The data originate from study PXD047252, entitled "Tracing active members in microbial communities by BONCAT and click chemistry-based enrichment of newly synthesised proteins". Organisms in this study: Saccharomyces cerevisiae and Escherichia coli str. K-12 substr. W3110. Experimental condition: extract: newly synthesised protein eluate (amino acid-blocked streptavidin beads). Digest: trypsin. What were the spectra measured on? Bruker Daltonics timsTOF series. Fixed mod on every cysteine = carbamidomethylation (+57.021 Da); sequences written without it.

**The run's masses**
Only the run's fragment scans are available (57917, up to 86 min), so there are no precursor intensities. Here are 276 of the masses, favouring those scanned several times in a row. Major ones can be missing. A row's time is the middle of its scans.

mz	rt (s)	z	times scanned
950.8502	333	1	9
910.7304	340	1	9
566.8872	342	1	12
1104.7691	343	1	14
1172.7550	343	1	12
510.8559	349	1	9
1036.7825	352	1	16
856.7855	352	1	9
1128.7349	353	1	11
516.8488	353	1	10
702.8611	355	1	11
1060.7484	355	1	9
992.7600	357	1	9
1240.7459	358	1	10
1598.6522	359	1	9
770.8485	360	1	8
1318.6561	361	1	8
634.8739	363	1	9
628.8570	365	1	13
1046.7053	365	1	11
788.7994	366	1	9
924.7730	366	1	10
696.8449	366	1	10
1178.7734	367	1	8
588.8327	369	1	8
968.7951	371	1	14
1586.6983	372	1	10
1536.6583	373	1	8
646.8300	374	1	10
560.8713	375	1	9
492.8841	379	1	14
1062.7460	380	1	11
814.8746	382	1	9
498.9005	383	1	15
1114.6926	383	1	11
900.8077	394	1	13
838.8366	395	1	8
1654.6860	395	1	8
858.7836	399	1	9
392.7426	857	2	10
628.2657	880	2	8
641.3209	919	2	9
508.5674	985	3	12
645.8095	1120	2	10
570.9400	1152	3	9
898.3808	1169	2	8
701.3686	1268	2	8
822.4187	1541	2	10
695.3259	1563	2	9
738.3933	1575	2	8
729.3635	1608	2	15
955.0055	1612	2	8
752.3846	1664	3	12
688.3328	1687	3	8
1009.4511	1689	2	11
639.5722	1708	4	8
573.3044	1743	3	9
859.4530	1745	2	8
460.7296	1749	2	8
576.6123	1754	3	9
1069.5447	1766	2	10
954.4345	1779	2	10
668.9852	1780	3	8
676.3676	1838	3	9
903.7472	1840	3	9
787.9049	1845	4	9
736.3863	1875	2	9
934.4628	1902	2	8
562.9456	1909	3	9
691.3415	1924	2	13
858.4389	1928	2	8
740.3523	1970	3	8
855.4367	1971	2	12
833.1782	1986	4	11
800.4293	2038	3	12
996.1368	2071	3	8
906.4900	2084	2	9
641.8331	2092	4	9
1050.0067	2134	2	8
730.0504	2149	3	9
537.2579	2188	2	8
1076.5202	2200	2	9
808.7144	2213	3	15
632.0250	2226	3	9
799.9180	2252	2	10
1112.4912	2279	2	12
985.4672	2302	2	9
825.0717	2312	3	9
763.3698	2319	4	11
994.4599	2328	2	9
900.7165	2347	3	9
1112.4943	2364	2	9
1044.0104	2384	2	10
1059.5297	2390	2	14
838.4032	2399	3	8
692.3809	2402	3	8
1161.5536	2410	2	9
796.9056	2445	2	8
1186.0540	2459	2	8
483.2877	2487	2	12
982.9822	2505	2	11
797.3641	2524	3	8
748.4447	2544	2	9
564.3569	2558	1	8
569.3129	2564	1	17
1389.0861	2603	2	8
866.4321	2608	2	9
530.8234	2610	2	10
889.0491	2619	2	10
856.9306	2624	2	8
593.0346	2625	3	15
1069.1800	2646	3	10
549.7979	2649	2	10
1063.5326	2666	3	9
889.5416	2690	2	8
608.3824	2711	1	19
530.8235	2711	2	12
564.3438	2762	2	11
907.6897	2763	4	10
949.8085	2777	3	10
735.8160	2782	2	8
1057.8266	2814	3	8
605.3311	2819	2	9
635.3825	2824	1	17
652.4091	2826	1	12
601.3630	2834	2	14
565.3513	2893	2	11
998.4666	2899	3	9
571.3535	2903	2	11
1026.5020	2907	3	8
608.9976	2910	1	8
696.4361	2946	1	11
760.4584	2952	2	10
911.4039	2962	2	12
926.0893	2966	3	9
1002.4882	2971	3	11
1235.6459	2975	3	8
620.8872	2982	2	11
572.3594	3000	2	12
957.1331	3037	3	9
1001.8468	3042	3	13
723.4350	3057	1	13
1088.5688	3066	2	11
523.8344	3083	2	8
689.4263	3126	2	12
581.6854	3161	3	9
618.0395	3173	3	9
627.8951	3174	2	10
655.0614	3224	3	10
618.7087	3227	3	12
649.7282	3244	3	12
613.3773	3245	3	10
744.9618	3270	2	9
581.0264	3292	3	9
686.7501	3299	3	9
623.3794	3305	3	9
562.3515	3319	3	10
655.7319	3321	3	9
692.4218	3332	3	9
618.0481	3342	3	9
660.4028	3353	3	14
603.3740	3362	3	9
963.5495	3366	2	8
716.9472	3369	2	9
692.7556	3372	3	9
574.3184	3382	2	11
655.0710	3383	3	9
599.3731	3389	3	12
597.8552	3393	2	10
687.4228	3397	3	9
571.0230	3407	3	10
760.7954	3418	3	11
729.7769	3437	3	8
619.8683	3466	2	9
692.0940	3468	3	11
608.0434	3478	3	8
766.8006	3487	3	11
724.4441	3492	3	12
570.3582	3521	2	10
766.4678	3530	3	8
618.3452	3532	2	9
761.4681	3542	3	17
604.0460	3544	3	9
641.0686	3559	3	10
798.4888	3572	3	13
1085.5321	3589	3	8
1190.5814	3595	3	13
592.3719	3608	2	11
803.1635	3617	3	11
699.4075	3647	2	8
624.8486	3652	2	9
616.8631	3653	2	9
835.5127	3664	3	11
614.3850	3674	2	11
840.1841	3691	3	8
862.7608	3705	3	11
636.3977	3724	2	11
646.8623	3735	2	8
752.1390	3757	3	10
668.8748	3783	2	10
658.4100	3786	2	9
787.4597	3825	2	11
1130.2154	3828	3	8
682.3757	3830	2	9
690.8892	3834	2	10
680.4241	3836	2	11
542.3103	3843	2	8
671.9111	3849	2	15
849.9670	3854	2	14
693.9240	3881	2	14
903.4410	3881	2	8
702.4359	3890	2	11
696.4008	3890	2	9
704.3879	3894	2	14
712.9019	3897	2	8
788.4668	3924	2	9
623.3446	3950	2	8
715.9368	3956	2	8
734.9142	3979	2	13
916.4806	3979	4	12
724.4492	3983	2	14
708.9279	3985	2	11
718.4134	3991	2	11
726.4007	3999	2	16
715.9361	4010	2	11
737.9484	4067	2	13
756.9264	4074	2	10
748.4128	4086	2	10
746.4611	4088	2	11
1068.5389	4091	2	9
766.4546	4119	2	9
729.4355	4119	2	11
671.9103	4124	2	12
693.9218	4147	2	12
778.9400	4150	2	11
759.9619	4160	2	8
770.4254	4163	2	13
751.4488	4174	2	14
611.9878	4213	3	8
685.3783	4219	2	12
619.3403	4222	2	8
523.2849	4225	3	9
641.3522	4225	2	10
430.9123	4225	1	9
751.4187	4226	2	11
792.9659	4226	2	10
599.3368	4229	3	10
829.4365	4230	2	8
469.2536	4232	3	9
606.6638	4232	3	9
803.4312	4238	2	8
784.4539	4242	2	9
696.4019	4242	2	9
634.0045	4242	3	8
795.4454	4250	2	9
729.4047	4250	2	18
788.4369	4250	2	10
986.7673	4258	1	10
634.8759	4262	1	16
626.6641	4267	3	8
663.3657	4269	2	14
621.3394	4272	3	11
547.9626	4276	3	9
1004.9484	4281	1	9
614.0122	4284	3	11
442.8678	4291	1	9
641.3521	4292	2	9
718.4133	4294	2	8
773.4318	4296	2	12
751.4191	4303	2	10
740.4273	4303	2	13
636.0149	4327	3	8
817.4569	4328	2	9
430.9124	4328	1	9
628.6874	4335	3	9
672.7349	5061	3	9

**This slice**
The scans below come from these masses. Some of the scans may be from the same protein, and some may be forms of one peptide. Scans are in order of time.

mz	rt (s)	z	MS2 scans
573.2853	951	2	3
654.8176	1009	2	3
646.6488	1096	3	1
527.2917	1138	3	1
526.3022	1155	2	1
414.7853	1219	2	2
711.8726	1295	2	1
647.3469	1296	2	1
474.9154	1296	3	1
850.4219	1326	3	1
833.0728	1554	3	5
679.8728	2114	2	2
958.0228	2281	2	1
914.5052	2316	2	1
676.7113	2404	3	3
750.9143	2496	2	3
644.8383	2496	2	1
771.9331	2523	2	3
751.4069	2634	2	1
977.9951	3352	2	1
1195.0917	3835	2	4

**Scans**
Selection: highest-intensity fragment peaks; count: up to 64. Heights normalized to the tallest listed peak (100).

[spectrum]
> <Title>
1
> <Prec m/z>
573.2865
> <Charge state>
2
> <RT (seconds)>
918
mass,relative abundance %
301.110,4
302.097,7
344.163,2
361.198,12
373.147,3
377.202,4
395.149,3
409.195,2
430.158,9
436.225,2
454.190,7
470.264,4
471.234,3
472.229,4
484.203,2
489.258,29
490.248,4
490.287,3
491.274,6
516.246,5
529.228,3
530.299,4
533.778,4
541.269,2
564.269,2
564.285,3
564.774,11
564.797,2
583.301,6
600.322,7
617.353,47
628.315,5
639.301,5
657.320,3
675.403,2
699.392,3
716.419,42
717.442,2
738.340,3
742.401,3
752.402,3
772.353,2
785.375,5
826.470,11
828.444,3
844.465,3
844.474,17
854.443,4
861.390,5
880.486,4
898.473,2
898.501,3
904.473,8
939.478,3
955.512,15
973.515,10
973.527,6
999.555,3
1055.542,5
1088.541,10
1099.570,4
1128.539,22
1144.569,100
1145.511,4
Putative peptide: GDEQVKQWR
Confidence: 99%
Could also be: -
From: 2,3-bisphosphoglycerate-dependent phosphoglycerate mutase (gpmA, P62709)
Ions assigned: 361.198 [y2]; 489.258 [y3]; 617.353 [y4]; 716.419 [y5]; 844.474 [y6]; 973.527 [y7]; 1088.541 [y8]; 302.097 [b3]; 430.158 [b4]; 529.228 [b5]; 657.320 [b6]; 785.375 [b7]; 472.229 [y3-NH3]; 600.322 [y4-NH3]; 699.392 [y5-NH3]; 955.512 [y7-H2O]; 639.301 [b6-H2O]; 564.285 [p-H2O++]; 564.774 [p-NH3++]

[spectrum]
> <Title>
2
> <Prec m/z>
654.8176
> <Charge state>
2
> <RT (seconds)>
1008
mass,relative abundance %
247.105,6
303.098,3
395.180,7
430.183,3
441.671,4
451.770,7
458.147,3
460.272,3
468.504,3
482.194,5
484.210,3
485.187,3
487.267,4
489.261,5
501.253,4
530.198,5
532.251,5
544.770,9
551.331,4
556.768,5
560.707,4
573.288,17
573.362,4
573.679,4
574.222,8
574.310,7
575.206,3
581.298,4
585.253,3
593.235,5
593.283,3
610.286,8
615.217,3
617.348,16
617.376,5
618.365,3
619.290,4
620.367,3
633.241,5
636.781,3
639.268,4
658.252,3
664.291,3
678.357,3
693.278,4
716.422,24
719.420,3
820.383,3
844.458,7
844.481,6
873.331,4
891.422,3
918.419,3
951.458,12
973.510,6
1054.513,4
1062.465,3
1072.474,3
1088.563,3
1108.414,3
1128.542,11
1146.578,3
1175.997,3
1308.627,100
Compared with scan 1, the neutral mass is about 163.06 Da heavier. Shared peaks include that scan's y3, y4, y5, y6, y7 and y8. Moved by the same mass: that scan's b6 to 820.383 (b7 here).
Putative peptide: YGDEQVKQWR
Confidence: 99%
Could also be: -
From: 2,3-bisphosphoglycerate-dependent phosphoglycerate mutase (gpmA, P62709)
Ions assigned: 489.261 [y3]; 617.348 [y4]; 716.422 [y5]; 844.481 [y6]; 973.510 [y7]; 487.267 [y7++]; 1088.563 [y8]; 544.770 [y8++]; 573.288 [y9++]; 820.383 [b7]; 1128.542 [y9-NH3]; 575.206 [b5-H2O]; 1308.627 [p]

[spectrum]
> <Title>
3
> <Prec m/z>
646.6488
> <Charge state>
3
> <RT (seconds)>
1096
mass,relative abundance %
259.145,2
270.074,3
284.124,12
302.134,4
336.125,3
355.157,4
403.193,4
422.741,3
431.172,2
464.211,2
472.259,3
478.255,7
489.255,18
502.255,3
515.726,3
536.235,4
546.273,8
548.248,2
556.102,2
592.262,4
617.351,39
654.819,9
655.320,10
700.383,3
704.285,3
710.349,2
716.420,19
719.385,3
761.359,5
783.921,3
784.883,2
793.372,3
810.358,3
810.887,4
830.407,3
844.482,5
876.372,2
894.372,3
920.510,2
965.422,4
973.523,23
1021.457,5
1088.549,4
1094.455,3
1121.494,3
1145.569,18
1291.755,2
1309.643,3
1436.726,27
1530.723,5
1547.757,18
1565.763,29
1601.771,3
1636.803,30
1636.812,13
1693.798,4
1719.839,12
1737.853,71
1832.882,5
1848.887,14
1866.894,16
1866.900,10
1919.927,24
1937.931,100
Relative to scan 2, the neutral mass is about 629.30 Da heavier. Shared peaks include that scan's y3, y4, y5, y6, y7 and y8.
Putative peptide: AETAEKYGDEQVKQWR
Confidence: 99%
Could also be: -
From: 2,3-bisphosphoglycerate-dependent phosphoglycerate mutase (gpmA, P62709)
Ions assigned: 489.255 [y3]; 617.351 [y4]; 716.420 [y5]; 844.482 [y6]; 422.741 [y6++]; 973.523 [y7]; 1088.549 [y8]; 1145.569 [y9]; 654.819 [y10++]; 1436.726 [y11]; 1565.763 [y12]; 1636.803 [y13]; 546.273 [y13+++]; 1737.853 [y14]; 1866.900 [y15]; 302.134 [b3]; 793.372 [b7]; 965.422 [b9]; 1094.455 [b10]; 478.255 [y7-H2O++]; 710.349 [y11-NH3++]; 1547.757 [y12-H2O]; 1719.839 [y14-H2O]; 1848.887 [y15-H2O]; 284.124 [b3-H2O]; 355.157 [b4-H2O]; 1937.931 [p]; 464.211 [internal-KYGD]; 655.320 [y10++ isotope]

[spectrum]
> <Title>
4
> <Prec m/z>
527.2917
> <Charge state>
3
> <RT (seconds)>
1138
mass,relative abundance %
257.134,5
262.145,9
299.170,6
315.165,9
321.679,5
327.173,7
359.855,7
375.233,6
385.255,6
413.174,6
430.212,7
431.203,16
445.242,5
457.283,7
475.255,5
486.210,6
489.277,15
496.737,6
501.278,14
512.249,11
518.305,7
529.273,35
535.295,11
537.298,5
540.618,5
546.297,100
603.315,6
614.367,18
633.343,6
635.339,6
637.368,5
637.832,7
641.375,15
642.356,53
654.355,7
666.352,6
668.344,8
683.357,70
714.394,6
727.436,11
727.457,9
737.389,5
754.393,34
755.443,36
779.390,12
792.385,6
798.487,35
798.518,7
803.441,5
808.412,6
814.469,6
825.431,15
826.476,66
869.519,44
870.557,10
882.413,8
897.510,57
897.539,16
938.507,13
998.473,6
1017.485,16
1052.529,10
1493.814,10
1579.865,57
Putative peptide: SGERVIIAAHGNSLR
Confidence: 99%
Could also be: -
From: 2,3-bisphosphoglycerate-dependent phosphoglycerate mutase (gpmA, P62709)
Ions assigned: 375.233 [y3]; 489.277 [y4]; 546.297 [y5]; 683.357 [y6]; 754.393 [y7]; 825.431 [y8]; 938.507 [y9]; 529.273 [b5]; 642.356 [b6]; 321.679 [b6++]; 755.443 [b7]; 826.476 [b8]; 897.510 [b9]; 603.315 [b12++]; 808.412 [y8-NH3]; 413.174 [b4-NH3]; 512.249 [b5-NH3]; 537.298 [b11-H2O++]; 637.832 [b13-H2O++]; 501.278 [a5]; 869.519 [a9]; 1579.865 [p]; 315.165 [internal-NSL]

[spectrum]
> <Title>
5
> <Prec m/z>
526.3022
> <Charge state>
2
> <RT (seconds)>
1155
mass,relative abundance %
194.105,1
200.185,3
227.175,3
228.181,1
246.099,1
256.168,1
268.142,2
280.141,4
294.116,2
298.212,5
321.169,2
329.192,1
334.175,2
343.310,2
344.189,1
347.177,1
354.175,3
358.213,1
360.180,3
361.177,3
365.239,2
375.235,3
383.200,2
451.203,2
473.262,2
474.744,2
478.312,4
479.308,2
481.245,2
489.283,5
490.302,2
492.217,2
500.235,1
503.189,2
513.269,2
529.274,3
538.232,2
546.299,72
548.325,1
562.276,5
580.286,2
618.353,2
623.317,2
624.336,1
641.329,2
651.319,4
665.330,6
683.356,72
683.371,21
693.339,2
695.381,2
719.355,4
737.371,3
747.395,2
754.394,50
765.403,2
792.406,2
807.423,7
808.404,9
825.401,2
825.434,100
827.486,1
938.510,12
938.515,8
Relative to scan 4, this peptide measures about 528.26 Da lighter. Recurring here: that scan's y3, y5, y6, y7, y8 and y9. Moved by the same mass: that scan's b7 to 227.175 (b2 here), b8 to 298.212 (b3 here).
Putative peptide: IIAAHGNSLR
Confidence: 99%
Could also be: -
From: 2,3-bisphosphoglycerate-dependent phosphoglycerate mutase (gpmA, P62709)
Ions assigned: 375.235 [y3]; 546.299 [y5]; 683.356 [y6]; 754.394 [y7]; 825.434 [y8]; 938.515 [y9]; 227.175 [b2]; 298.212 [b3]; 529.274 [y5-NH3]; 737.371 [y7-NH3]; 807.423 [y8-H2O]; 808.404 [y8-NH3]; 256.168 [internal-IAA]; 280.141 [internal-AAH]

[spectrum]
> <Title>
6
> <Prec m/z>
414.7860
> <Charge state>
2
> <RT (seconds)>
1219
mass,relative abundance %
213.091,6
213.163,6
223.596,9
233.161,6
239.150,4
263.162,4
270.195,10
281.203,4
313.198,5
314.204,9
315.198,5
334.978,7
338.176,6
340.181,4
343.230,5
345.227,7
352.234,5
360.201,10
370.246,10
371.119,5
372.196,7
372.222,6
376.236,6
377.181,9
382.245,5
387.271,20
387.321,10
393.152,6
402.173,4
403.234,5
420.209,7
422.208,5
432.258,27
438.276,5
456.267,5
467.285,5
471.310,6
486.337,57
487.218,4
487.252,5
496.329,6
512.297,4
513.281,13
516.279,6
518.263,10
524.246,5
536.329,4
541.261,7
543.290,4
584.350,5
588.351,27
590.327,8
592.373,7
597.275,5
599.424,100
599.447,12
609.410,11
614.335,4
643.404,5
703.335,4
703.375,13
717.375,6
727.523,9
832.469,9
Putative peptide: TKLVLVR
Confidence: 90%
Could also be: -
From: 2,3-bisphosphoglycerate-dependent phosphoglycerate mutase (gpmA, P62709)
Ions assigned: 387.271 [y3]; 486.337 [y4]; 599.424 [y5]; 727.523 [y6]; 343.230 [b3]; 370.246 [y3-NH3]

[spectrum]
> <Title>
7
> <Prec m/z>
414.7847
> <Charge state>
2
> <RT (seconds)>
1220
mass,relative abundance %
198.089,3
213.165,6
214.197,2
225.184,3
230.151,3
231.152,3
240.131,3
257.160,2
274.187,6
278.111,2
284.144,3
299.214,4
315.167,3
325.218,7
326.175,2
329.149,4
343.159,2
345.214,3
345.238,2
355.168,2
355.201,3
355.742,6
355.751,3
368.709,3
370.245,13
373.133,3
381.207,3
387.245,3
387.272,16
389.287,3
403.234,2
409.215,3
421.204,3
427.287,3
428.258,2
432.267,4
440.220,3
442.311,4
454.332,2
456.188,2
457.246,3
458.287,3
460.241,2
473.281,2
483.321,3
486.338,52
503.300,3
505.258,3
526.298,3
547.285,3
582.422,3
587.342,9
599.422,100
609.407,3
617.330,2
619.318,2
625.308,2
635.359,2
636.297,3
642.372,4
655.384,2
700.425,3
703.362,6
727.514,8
The same precursor as scan 6 and at about the same time. The peaks in common include that scan's y3, y4, y5 and y6.
Putative peptide: TKLVLVR
Confidence: 98%
Could also be: -
From: 2,3-bisphosphoglycerate-dependent phosphoglycerate mutase (gpmA, P62709)
Ions assigned: 274.187 [y2]; 387.272 [y3]; 486.338 [y4]; 599.422 [y5]; 727.514 [y6]; 230.151 [b2]; 442.311 [b4]; 257.160 [y2-NH3]; 370.245 [y3-NH3]; 355.751 [y6-NH3++]; 325.218 [b3-H2O]

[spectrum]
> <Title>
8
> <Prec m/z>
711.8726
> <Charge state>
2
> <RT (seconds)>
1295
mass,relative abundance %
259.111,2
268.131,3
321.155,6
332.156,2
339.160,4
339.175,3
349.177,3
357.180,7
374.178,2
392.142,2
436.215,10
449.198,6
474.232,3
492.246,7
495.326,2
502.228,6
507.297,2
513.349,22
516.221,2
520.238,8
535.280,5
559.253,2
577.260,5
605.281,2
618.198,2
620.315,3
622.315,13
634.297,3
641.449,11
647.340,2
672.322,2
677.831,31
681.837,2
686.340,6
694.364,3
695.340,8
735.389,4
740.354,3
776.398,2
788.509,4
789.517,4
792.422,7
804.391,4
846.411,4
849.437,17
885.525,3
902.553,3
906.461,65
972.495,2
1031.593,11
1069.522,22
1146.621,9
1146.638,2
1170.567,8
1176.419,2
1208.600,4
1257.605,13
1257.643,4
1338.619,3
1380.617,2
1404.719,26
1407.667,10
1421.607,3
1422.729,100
Putative peptide: EFDENFKPLKR
Confidence: 90%
Could also be: -
From: 2,3-bisphosphoglycerate-dependent phosphoglycerate mutase (gpmA, P62709)
Ions assigned: 513.349 [y4]; 641.449 [y5]; 788.509 [y6]; 902.553 [y7]; 1031.593 [y8]; 1146.621 [y9]; 392.142 [b3]; 885.525 [y7-NH3]; 507.297 [y8-H2O++]; 618.198 [b5-NH3]; 1422.729 [p]

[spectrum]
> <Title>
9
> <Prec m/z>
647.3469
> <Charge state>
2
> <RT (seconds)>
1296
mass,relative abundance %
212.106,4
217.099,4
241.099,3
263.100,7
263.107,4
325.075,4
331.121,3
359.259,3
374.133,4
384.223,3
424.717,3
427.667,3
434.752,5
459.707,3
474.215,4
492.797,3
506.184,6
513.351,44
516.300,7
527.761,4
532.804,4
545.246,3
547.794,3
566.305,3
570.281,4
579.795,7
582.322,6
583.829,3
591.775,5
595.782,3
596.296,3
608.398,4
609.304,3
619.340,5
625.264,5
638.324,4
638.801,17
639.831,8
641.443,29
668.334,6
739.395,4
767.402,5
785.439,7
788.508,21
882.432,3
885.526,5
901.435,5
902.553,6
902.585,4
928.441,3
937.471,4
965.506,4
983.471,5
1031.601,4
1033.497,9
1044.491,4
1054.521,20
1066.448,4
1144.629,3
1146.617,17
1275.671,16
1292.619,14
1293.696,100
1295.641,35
Against scan 8, this peptide measures about 129.05 Da lighter. The peaks in common include that scan's y4, y5, y6, y7, y8 and y9.
Putative peptide: FDENFKPLKR
Confidence: 99%
Could also be: -
From: 2,3-bisphosphoglycerate-dependent phosphoglycerate mutase (gpmA, P62709)
Ions assigned: 513.351 [y4]; 641.443 [y5]; 788.508 [y6]; 902.553 [y7]; 1031.601 [y8]; 516.300 [y8++]; 1146.617 [y9]; 263.100 [b2]; 506.184 [b4]; 885.526 [y7-NH3]; 374.133 [b3-H2O]

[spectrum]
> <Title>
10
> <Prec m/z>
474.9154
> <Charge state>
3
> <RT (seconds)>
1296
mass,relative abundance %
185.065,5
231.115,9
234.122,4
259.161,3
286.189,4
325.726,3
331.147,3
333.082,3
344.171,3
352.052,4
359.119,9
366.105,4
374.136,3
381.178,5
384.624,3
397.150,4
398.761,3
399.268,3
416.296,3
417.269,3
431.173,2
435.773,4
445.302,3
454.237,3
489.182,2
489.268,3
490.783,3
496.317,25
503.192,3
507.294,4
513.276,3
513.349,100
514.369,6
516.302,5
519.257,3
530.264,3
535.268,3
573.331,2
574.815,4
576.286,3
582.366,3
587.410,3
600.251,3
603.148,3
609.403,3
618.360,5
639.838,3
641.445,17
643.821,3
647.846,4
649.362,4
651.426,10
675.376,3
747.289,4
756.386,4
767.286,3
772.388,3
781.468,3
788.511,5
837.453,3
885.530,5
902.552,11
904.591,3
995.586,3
Same neutral mass as scan 8, in a different charge state and at about the same time. The peaks in common include that scan's y4, y5, y6 and y7.
Putative peptide: EFDENFKPLKR
Confidence: 99%
Could also be: -
From: 2,3-bisphosphoglycerate-dependent phosphoglycerate mutase (gpmA, P62709)
Ions assigned: 416.296 [y3]; 513.349 [y4]; 641.445 [y5]; 788.511 [y6]; 902.552 [y7]; 516.302 [y8++]; 286.189 [y2-NH3]; 399.268 [y3-NH3]; 496.317 [y4-NH3]; 885.530 [y7-NH3]; 507.294 [y8-H2O++]; 374.136 [b3-H2O]; 359.119 [internal-DEN]; 519.257 [internal-ENFK]

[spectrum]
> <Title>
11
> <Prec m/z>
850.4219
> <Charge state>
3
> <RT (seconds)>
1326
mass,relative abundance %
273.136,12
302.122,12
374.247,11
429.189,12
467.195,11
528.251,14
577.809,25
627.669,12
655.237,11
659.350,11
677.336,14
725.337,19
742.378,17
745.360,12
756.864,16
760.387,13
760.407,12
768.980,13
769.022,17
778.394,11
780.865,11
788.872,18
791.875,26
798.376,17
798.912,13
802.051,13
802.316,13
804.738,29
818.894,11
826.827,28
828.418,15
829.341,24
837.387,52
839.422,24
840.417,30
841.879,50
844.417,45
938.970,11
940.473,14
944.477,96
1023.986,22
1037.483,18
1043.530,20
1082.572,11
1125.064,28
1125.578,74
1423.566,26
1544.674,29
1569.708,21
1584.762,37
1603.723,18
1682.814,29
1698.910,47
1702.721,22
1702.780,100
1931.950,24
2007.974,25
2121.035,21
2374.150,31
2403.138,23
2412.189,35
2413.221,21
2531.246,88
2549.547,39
Putative peptide: HYGALQGLNKAETAEKYGDEQVK
Confidence: 90%
Could also be: -
From: 2,3-bisphosphoglycerate-dependent phosphoglycerate mutase (gpmA, P62709)
Ions assigned: 940.473 [y17++]; 2007.974 [y18]; 2121.035 [y19]; 1125.064 [y21++]; 2412.189 [y22]; 804.738 [y22+++]; 429.189 [b4]; 840.417 [b8]; 1082.572 [b10]; 1931.950 [b18]; 1023.986 [b19++]; 2403.138 [b22]; 725.337 [y13-H2O++]; 273.136 [a2]; 844.417 [p-H2O+++]

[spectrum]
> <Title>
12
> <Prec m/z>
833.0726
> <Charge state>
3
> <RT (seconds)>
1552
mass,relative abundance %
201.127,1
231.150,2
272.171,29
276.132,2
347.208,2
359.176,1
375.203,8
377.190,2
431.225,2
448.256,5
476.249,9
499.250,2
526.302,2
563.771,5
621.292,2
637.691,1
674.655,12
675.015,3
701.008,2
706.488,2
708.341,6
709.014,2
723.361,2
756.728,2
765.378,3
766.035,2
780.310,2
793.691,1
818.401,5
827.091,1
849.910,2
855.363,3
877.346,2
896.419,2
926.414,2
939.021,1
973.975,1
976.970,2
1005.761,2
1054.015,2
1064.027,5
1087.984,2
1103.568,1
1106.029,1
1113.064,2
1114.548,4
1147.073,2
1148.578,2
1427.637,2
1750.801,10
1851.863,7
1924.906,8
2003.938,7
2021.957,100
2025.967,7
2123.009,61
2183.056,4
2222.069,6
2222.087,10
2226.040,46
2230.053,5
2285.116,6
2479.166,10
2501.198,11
Putative peptide: GFAVTPPELTKDDERYPGHDPR
Confidence: 90%
Could also be: -
From: 2,3-bisphosphoglycerate-dependent phosphoglycerate mutase (gpmA, P62709)
Ions assigned: 272.171 [y2]; 499.250 [y8++]; 563.771 [y9++]; 621.292 [y10++]; 849.910 [y14++]; 1924.906 [y16]; 2021.957 [y17]; 2123.009 [y18]; 2222.087 [y19]; 1147.073 [y20++]; 276.132 [b3]; 375.203 [b4]; 476.249 [b5]; 2226.040 [b20]; 2003.938 [y17-H2O]; 347.208 [a4]; 448.256 [a5]

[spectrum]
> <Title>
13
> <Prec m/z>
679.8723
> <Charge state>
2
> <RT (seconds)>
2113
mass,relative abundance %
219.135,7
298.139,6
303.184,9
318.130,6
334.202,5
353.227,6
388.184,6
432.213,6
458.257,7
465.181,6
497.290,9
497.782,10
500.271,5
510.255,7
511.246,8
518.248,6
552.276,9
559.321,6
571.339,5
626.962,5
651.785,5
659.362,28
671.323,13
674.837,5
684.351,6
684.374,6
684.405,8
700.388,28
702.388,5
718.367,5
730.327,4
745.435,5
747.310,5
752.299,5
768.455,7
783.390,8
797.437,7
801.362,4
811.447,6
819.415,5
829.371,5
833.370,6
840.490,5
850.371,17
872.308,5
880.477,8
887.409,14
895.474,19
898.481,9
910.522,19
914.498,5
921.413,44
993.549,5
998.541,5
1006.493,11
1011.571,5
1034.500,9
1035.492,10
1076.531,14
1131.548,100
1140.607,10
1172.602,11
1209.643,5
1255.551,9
Putative peptide: LSEKELPLTESL
Confidence: 99%
Could also be: -
From: 2,3-bisphosphoglycerate-dependent phosphoglycerate mutase (gpmA, P62709)
Ions assigned: 219.135 [y2]; 659.362 [y6]; 458.257 [b4]; 700.388 [b6]; 797.437 [b7]; 910.522 [b8]; 1011.571 [b9]; 1140.607 [b10]; 993.549 [b9-H2O]; 497.290 [b9-H2O++]; 497.782 [b9-NH3++]; 1209.643 [b11-H2O]; 318.130 [internal-TES]; 500.271 [internal-EKEL]

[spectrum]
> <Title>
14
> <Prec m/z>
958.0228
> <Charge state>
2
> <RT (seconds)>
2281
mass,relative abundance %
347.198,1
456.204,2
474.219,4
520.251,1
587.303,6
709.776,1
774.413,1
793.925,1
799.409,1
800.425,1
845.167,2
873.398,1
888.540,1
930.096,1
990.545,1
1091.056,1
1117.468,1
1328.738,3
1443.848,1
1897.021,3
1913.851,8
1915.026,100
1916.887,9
Putative peptide: SEKELPLTESLALTIDR
Confidence: 60%
Could also be: -
From: 2,3-bisphosphoglycerate-dependent phosphoglycerate mutase (gpmA, P62709), if the peptide is right
Ions assigned: 1328.738 [y12]; 474.219 [b4]; 587.303 [b5]; 456.204 [b4-H2O]; 1915.026 [p]

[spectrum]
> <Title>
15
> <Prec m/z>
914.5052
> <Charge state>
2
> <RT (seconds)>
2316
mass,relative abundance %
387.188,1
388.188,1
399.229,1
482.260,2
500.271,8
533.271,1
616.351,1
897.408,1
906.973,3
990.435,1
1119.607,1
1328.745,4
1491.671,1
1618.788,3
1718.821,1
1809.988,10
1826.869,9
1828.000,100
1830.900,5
Putative peptide: EKELPLTESLALTIDR
Confidence: 60%
Could also be: -
From: 2,3-bisphosphoglycerate-dependent phosphoglycerate mutase (gpmA, P62709), if the peptide is right
Ions assigned: 616.351 [y11++]; 1328.745 [y12]; 387.188 [b3]; 500.271 [b4]; 482.260 [b4-H2O]; 1828.000 [p]

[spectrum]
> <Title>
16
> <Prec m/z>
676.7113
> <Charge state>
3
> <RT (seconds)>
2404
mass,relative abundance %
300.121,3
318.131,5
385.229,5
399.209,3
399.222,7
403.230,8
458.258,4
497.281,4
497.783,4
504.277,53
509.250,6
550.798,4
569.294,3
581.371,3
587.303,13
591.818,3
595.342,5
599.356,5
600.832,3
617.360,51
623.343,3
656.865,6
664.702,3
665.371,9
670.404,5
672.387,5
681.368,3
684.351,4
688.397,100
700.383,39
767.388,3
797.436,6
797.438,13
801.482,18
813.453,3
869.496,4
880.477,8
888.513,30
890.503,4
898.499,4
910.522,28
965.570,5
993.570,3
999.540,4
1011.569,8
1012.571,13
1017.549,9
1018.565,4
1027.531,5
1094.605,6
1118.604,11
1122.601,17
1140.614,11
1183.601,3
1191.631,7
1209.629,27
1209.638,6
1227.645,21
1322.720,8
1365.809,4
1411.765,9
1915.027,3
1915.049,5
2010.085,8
Relative to scan 13, the neutral mass is about 669.38 Da heavier. Recurring here: that scan's b4, b6, b7, b8, b9 and b10. Moved by the same mass: scan 13's y2 to 888.513 (y8 here).
Putative peptide: LSEKELPLTESLALTIDR
Confidence: 99%
Could also be: -
From: 2,3-bisphosphoglycerate-dependent phosphoglycerate mutase (gpmA, P62709)
Ions assigned: 403.230 [y3]; 504.277 [y4]; 617.360 [y5]; 688.397 [y6]; 801.482 [y7]; 888.513 [y8]; 1017.549 [y9]; 1118.604 [y10]; 1915.049 [y17]; 458.258 [b4]; 587.303 [b5]; 700.383 [b6]; 797.438 [b7]; 399.222 [b7++]; 910.522 [b8]; 1011.569 [b9]; 1140.614 [b10]; 1227.645 [b11]; 1411.765 [b13]; 813.453 [b15++]; 599.356 [y5-H2O]; 999.540 [y9-H2O]; 550.798 [y10-H2O++]; 569.294 [b5-H2O]; 497.281 [b9-H2O++]; 1122.601 [b10-H2O]; 1209.638 [b11-H2O]; 1322.720 [b12-H2O]; 672.387 [a6]; 300.121 [internal-TES-H2O]; 318.131 [internal-TES]; 497.783 [b9-H2O++ isotope]

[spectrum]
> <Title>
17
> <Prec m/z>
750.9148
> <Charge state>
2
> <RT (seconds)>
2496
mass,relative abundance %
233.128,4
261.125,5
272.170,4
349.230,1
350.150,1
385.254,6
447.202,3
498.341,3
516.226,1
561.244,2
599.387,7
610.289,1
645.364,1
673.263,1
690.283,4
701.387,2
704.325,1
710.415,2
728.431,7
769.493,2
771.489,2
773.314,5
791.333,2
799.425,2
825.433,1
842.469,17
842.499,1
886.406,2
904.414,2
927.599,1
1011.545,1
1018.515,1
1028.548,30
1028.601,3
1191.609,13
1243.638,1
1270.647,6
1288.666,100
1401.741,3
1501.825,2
Putative peptide: VIPYWNETILPR
Confidence: 99%
Could also be: -
From: 2,3-bisphosphoglycerate-dependent phosphoglycerate mutase (gpmA, P62709)
Ions assigned: 272.170 [y2]; 385.254 [y3]; 498.341 [y4]; 599.387 [y5]; 728.431 [y6]; 842.469 [y7]; 1028.548 [y8]; 1191.609 [y9]; 1288.666 [y10]; 1401.741 [y11]; 701.387 [y11++]; 710.415 [y6-H2O]; 825.433 [y7-NH3]; 1270.647 [y10-H2O]; 233.128 [internal-PY-CO]; 261.125 [internal-PY]; 350.150 [internal-YW]; 447.202 [internal-PYW]; 561.244 [internal-PYWN]; 690.283 [internal-PYWNE]; 791.333 [internal-PYWNET]

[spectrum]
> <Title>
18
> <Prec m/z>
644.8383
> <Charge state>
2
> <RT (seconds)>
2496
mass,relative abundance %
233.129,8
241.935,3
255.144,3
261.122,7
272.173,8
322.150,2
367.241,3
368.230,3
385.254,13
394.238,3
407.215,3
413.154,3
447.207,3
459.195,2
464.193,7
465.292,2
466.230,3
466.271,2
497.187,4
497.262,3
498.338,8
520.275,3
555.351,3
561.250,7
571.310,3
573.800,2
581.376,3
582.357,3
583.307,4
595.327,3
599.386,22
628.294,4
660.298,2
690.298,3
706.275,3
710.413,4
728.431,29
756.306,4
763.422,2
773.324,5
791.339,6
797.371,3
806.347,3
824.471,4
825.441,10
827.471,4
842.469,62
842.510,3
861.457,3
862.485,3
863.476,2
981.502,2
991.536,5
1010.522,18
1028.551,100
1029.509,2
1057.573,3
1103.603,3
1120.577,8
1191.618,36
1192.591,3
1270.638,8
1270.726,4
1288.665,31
Compared with scan 17, this peptide measures about 212.15 Da lighter. Shared peaks include scan 17's y2, y3, y4, y5, y6, y7, y8 and y9.
Putative peptide: PYWNETILPR
Confidence: 99%
Could also be: -
From: 2,3-bisphosphoglycerate-dependent phosphoglycerate mutase (gpmA, P62709)
Ions assigned: 272.173 [y2]; 385.254 [y3]; 498.338 [y4]; 599.386 [y5]; 728.431 [y6]; 842.469 [y7]; 1028.551 [y8]; 1191.618 [y9]; 261.122 [b2]; 447.207 [b3]; 561.250 [b4]; 690.298 [b5]; 791.339 [b6]; 255.144 [y2-NH3]; 368.230 [y3-NH3]; 581.376 [y5-H2O]; 582.357 [y5-NH3]; 710.413 [y6-H2O]; 824.471 [y7-H2O]; 825.441 [y7-NH3]; 1010.522 [y8-H2O]; 773.324 [b6-H2O]; 233.129 [a2]; 1288.665 [p]; 464.193 [internal-YWN]

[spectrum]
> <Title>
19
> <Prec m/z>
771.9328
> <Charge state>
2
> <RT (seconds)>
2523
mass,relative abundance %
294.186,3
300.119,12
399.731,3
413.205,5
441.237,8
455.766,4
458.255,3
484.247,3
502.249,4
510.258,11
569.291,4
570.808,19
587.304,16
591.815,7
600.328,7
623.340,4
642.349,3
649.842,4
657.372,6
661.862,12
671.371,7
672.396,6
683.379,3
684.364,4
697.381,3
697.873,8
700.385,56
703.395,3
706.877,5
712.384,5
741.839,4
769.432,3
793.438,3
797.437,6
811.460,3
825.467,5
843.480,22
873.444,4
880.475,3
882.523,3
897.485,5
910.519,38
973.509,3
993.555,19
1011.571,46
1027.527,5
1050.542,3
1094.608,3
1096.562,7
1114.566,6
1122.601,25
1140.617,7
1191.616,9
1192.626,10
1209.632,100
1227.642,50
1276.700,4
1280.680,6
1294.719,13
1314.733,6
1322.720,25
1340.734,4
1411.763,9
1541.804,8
Compared with scan 13, the neutral mass is about 184.12 Da heavier. Shared peaks include scan 13's b4, b6, b7, b8, b9 and b10. Shifted by that mass: that scan's y6 to 843.480 (y8 here).
Putative peptide: LSEKELPLTESLAL
Confidence: 99%
Could also be: -
From: 2,3-bisphosphoglycerate-dependent phosphoglycerate mutase (gpmA, P62709)
Ions assigned: 843.480 [y8]; 458.255 [b4]; 587.304 [b5]; 700.385 [b6]; 797.437 [b7]; 910.519 [b8]; 455.766 [b8++]; 1011.571 [b9]; 1140.617 [b10]; 570.808 [b10++]; 1227.642 [b11]; 1340.734 [b12]; 1411.763 [b13]; 825.467 [y8-H2O]; 706.877 [y13-NH3++]; 441.237 [b4-NH3]; 569.291 [b5-H2O]; 993.555 [b9-H2O]; 1122.601 [b10-H2O]; 1209.632 [b11-H2O]; 1322.720 [b12-H2O]; 661.862 [b12-H2O++]; 697.381 [b13-H2O++]; 697.873 [b13-NH3++]; 882.523 [a8]

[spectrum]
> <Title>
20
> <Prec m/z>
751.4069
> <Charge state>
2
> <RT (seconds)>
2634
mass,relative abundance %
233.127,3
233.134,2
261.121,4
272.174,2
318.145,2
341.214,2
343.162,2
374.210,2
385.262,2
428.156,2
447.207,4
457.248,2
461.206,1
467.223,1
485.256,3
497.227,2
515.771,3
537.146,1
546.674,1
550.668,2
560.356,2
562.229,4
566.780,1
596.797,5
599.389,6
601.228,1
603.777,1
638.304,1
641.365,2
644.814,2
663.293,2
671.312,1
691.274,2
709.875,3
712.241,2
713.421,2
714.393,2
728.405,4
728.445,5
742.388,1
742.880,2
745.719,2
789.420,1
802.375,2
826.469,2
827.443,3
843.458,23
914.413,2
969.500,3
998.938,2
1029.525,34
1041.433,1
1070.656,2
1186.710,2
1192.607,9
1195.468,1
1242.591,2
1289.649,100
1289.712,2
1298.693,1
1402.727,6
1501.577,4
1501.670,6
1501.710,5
Relative to scan 17, the neutral mass is about 0.98 Da heavier. Recurring here: that scan's y2, y3 and y5. Shifted by that mass: scan 17's y7 to 843.458, y8 to 1029.525, y9 to 1192.607, y10 to 1289.649, y11 to 1402.727.
Putative peptide: VIPYWN(deam)ETILPR
Confidence: 95%
Could also be: -
From: 2,3-bisphosphoglycerate-dependent phosphoglycerate mutase (gpmA, P62709)
Ions assigned: 272.174 [y2]; 385.262 [y3]; 599.389 [y5]; 843.458 [y7]; 1029.525 [y8]; 1192.607 [y9]; 596.797 [y9++]; 1289.649 [y10]; 1402.727 [y11]; 742.388 [p-H2O++]; 742.880 [p-NH3++]; 374.210 [internal-IPY]; 447.207 [internal-PYW]; 562.229 [internal-PYWN(deam)]; 691.274 [internal-PYWN(deam)E]

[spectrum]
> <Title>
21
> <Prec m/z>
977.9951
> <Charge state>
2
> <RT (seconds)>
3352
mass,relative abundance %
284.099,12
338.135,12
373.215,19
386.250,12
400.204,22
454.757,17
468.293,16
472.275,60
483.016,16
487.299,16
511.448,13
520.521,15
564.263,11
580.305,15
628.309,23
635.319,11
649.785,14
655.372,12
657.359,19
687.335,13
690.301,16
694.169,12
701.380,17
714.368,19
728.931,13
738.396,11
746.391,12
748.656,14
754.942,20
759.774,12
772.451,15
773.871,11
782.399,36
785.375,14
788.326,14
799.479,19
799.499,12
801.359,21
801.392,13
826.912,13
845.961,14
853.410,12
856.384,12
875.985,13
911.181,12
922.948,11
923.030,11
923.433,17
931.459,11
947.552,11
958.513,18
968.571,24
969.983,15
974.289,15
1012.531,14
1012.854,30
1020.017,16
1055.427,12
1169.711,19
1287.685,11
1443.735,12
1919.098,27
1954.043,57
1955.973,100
Putative peptide: WNVLDELDQAWLPVEK
Confidence: 55%
Could also be: -
From: 2,3-bisphosphoglycerate-dependent phosphoglycerate mutase (gpmA, P62709), if the peptide is right
Ions assigned: 472.275 [y4]; 400.204 [b3]; 628.309 [b5]; 284.099 [b2-NH3]; 853.410 [b7-NH3]

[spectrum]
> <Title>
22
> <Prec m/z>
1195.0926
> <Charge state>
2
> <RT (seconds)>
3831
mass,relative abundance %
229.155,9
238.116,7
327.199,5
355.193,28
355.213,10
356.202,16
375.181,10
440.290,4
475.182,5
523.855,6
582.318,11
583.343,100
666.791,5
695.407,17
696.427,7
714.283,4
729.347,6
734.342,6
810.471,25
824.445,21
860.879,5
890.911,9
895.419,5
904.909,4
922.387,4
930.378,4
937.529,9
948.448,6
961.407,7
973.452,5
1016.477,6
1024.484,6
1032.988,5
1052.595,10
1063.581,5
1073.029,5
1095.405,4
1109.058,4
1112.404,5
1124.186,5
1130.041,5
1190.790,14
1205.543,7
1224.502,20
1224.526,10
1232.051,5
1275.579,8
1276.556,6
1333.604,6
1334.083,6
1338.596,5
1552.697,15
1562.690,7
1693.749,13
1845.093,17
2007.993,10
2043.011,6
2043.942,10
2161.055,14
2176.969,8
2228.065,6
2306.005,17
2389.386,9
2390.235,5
Putative peptide: YLDNMSEEEILELNIPTGVPL
Confidence: 90%
Could also be: -
From: 2,3-bisphosphoglycerate-dependent phosphoglycerate mutase (gpmA, P62709)
Ions assigned: 229.155 [y2]; 583.343 [y6]; 696.427 [y7]; 810.471 [y8]; 1052.595 [y10]; 1224.502 [b10]; 1693.749 [b14]; 2161.055 [b19]; 1562.690 [b13-NH3]; 2043.942 [b18-H2O]

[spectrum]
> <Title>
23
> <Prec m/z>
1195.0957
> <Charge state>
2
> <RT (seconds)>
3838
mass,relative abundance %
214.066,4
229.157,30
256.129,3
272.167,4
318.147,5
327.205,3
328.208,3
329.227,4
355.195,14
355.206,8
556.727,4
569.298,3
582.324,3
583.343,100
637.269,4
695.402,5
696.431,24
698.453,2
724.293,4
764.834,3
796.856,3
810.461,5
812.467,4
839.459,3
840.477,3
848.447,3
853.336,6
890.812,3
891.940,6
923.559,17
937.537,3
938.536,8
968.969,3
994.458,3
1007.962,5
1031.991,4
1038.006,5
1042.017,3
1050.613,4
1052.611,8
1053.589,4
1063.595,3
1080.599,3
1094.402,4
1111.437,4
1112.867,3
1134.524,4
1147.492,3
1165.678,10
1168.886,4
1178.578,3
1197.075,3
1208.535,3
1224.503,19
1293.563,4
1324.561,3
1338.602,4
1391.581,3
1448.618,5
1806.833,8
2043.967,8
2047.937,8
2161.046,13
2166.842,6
The same precursor as scan 22 and at about the same time. Recurring here: scan 22's b10, b19, y2, y6, y7, y8 and y10.
Putative peptide: YLDNMSEEEILELNIPTGVPL
Confidence: 99%
Could also be: -
From: 2,3-bisphosphoglycerate-dependent phosphoglycerate mutase (gpmA, P62709)
Ions assigned: 229.157 [y2]; 583.343 [y6]; 696.431 [y7]; 810.461 [y8]; 923.559 [y9]; 1052.611 [y10]; 1165.678 [y11]; 637.269 [b5]; 724.293 [b6]; 853.336 [b7]; 1111.437 [b9]; 1224.503 [b10]; 1806.833 [b15]; 2161.046 [b19]; 1094.402 [b9-NH3]; 1448.618 [b12-H2O]; 2043.967 [b18-H2O]; 256.129 [internal-PTG]; 355.195 [internal-PTGV]

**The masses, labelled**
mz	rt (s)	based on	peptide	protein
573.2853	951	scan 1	GDEQVKQWR	gpmA
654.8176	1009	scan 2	YGDEQVKQWR	gpmA
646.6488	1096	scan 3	AETAEKYGDEQVKQWR	gpmA
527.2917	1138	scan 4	SGERVIIAAHGNSLR	gpmA
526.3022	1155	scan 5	IIAAHGNSLR	gpmA
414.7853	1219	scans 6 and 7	TKLVLVR	gpmA
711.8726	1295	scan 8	EFDENFKPLKR	gpmA
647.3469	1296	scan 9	FDENFKPLKR	gpmA
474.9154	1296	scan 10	EFDENFKPLKR	gpmA
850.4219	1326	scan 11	HYGALQGLNKAETAEKYGDEQVK	gpmA
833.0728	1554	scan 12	GFAVTPPELTKDDERYPGHDPR	gpmA
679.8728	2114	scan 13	LSEKELPLTESL	gpmA
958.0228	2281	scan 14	SEKELPLTESLALTIDR (uncertain)	gpmA, if the peptide is right
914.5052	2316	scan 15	EKELPLTESLALTIDR (uncertain)	gpmA, if the peptide is right
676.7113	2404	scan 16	LSEKELPLTESLALTIDR	gpmA
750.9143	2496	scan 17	VIPYWNETILPR	gpmA
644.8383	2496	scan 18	PYWNETILPR	gpmA
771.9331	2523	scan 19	LSEKELPLTESLAL	gpmA
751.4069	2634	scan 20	VIPYWN(deam)ETILPR	gpmA
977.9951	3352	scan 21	WNVLDELDQAWLPVEK (uncertain)	gpmA, if the peptide is right
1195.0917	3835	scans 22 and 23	YLDNMSEEEILELNIPTGVPL	gpmA

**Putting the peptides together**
- Scans 1, 2, 3, 4, 5, 6, 7, 8, 9, 10, 11, 12, 13, 16, 17, 18, 19, 20, 22 and 23: 16 peptides of 2,3-bisphosphoglycerate-dependent phosphoglycerate mutase (gpmA, P62709). These scans cover residues 4-10, 91-116, 118-139, 143-172, 175-189, 194-214 and 217-227 of its 250 residues. Scans 14, 15 and 21 may belong here too.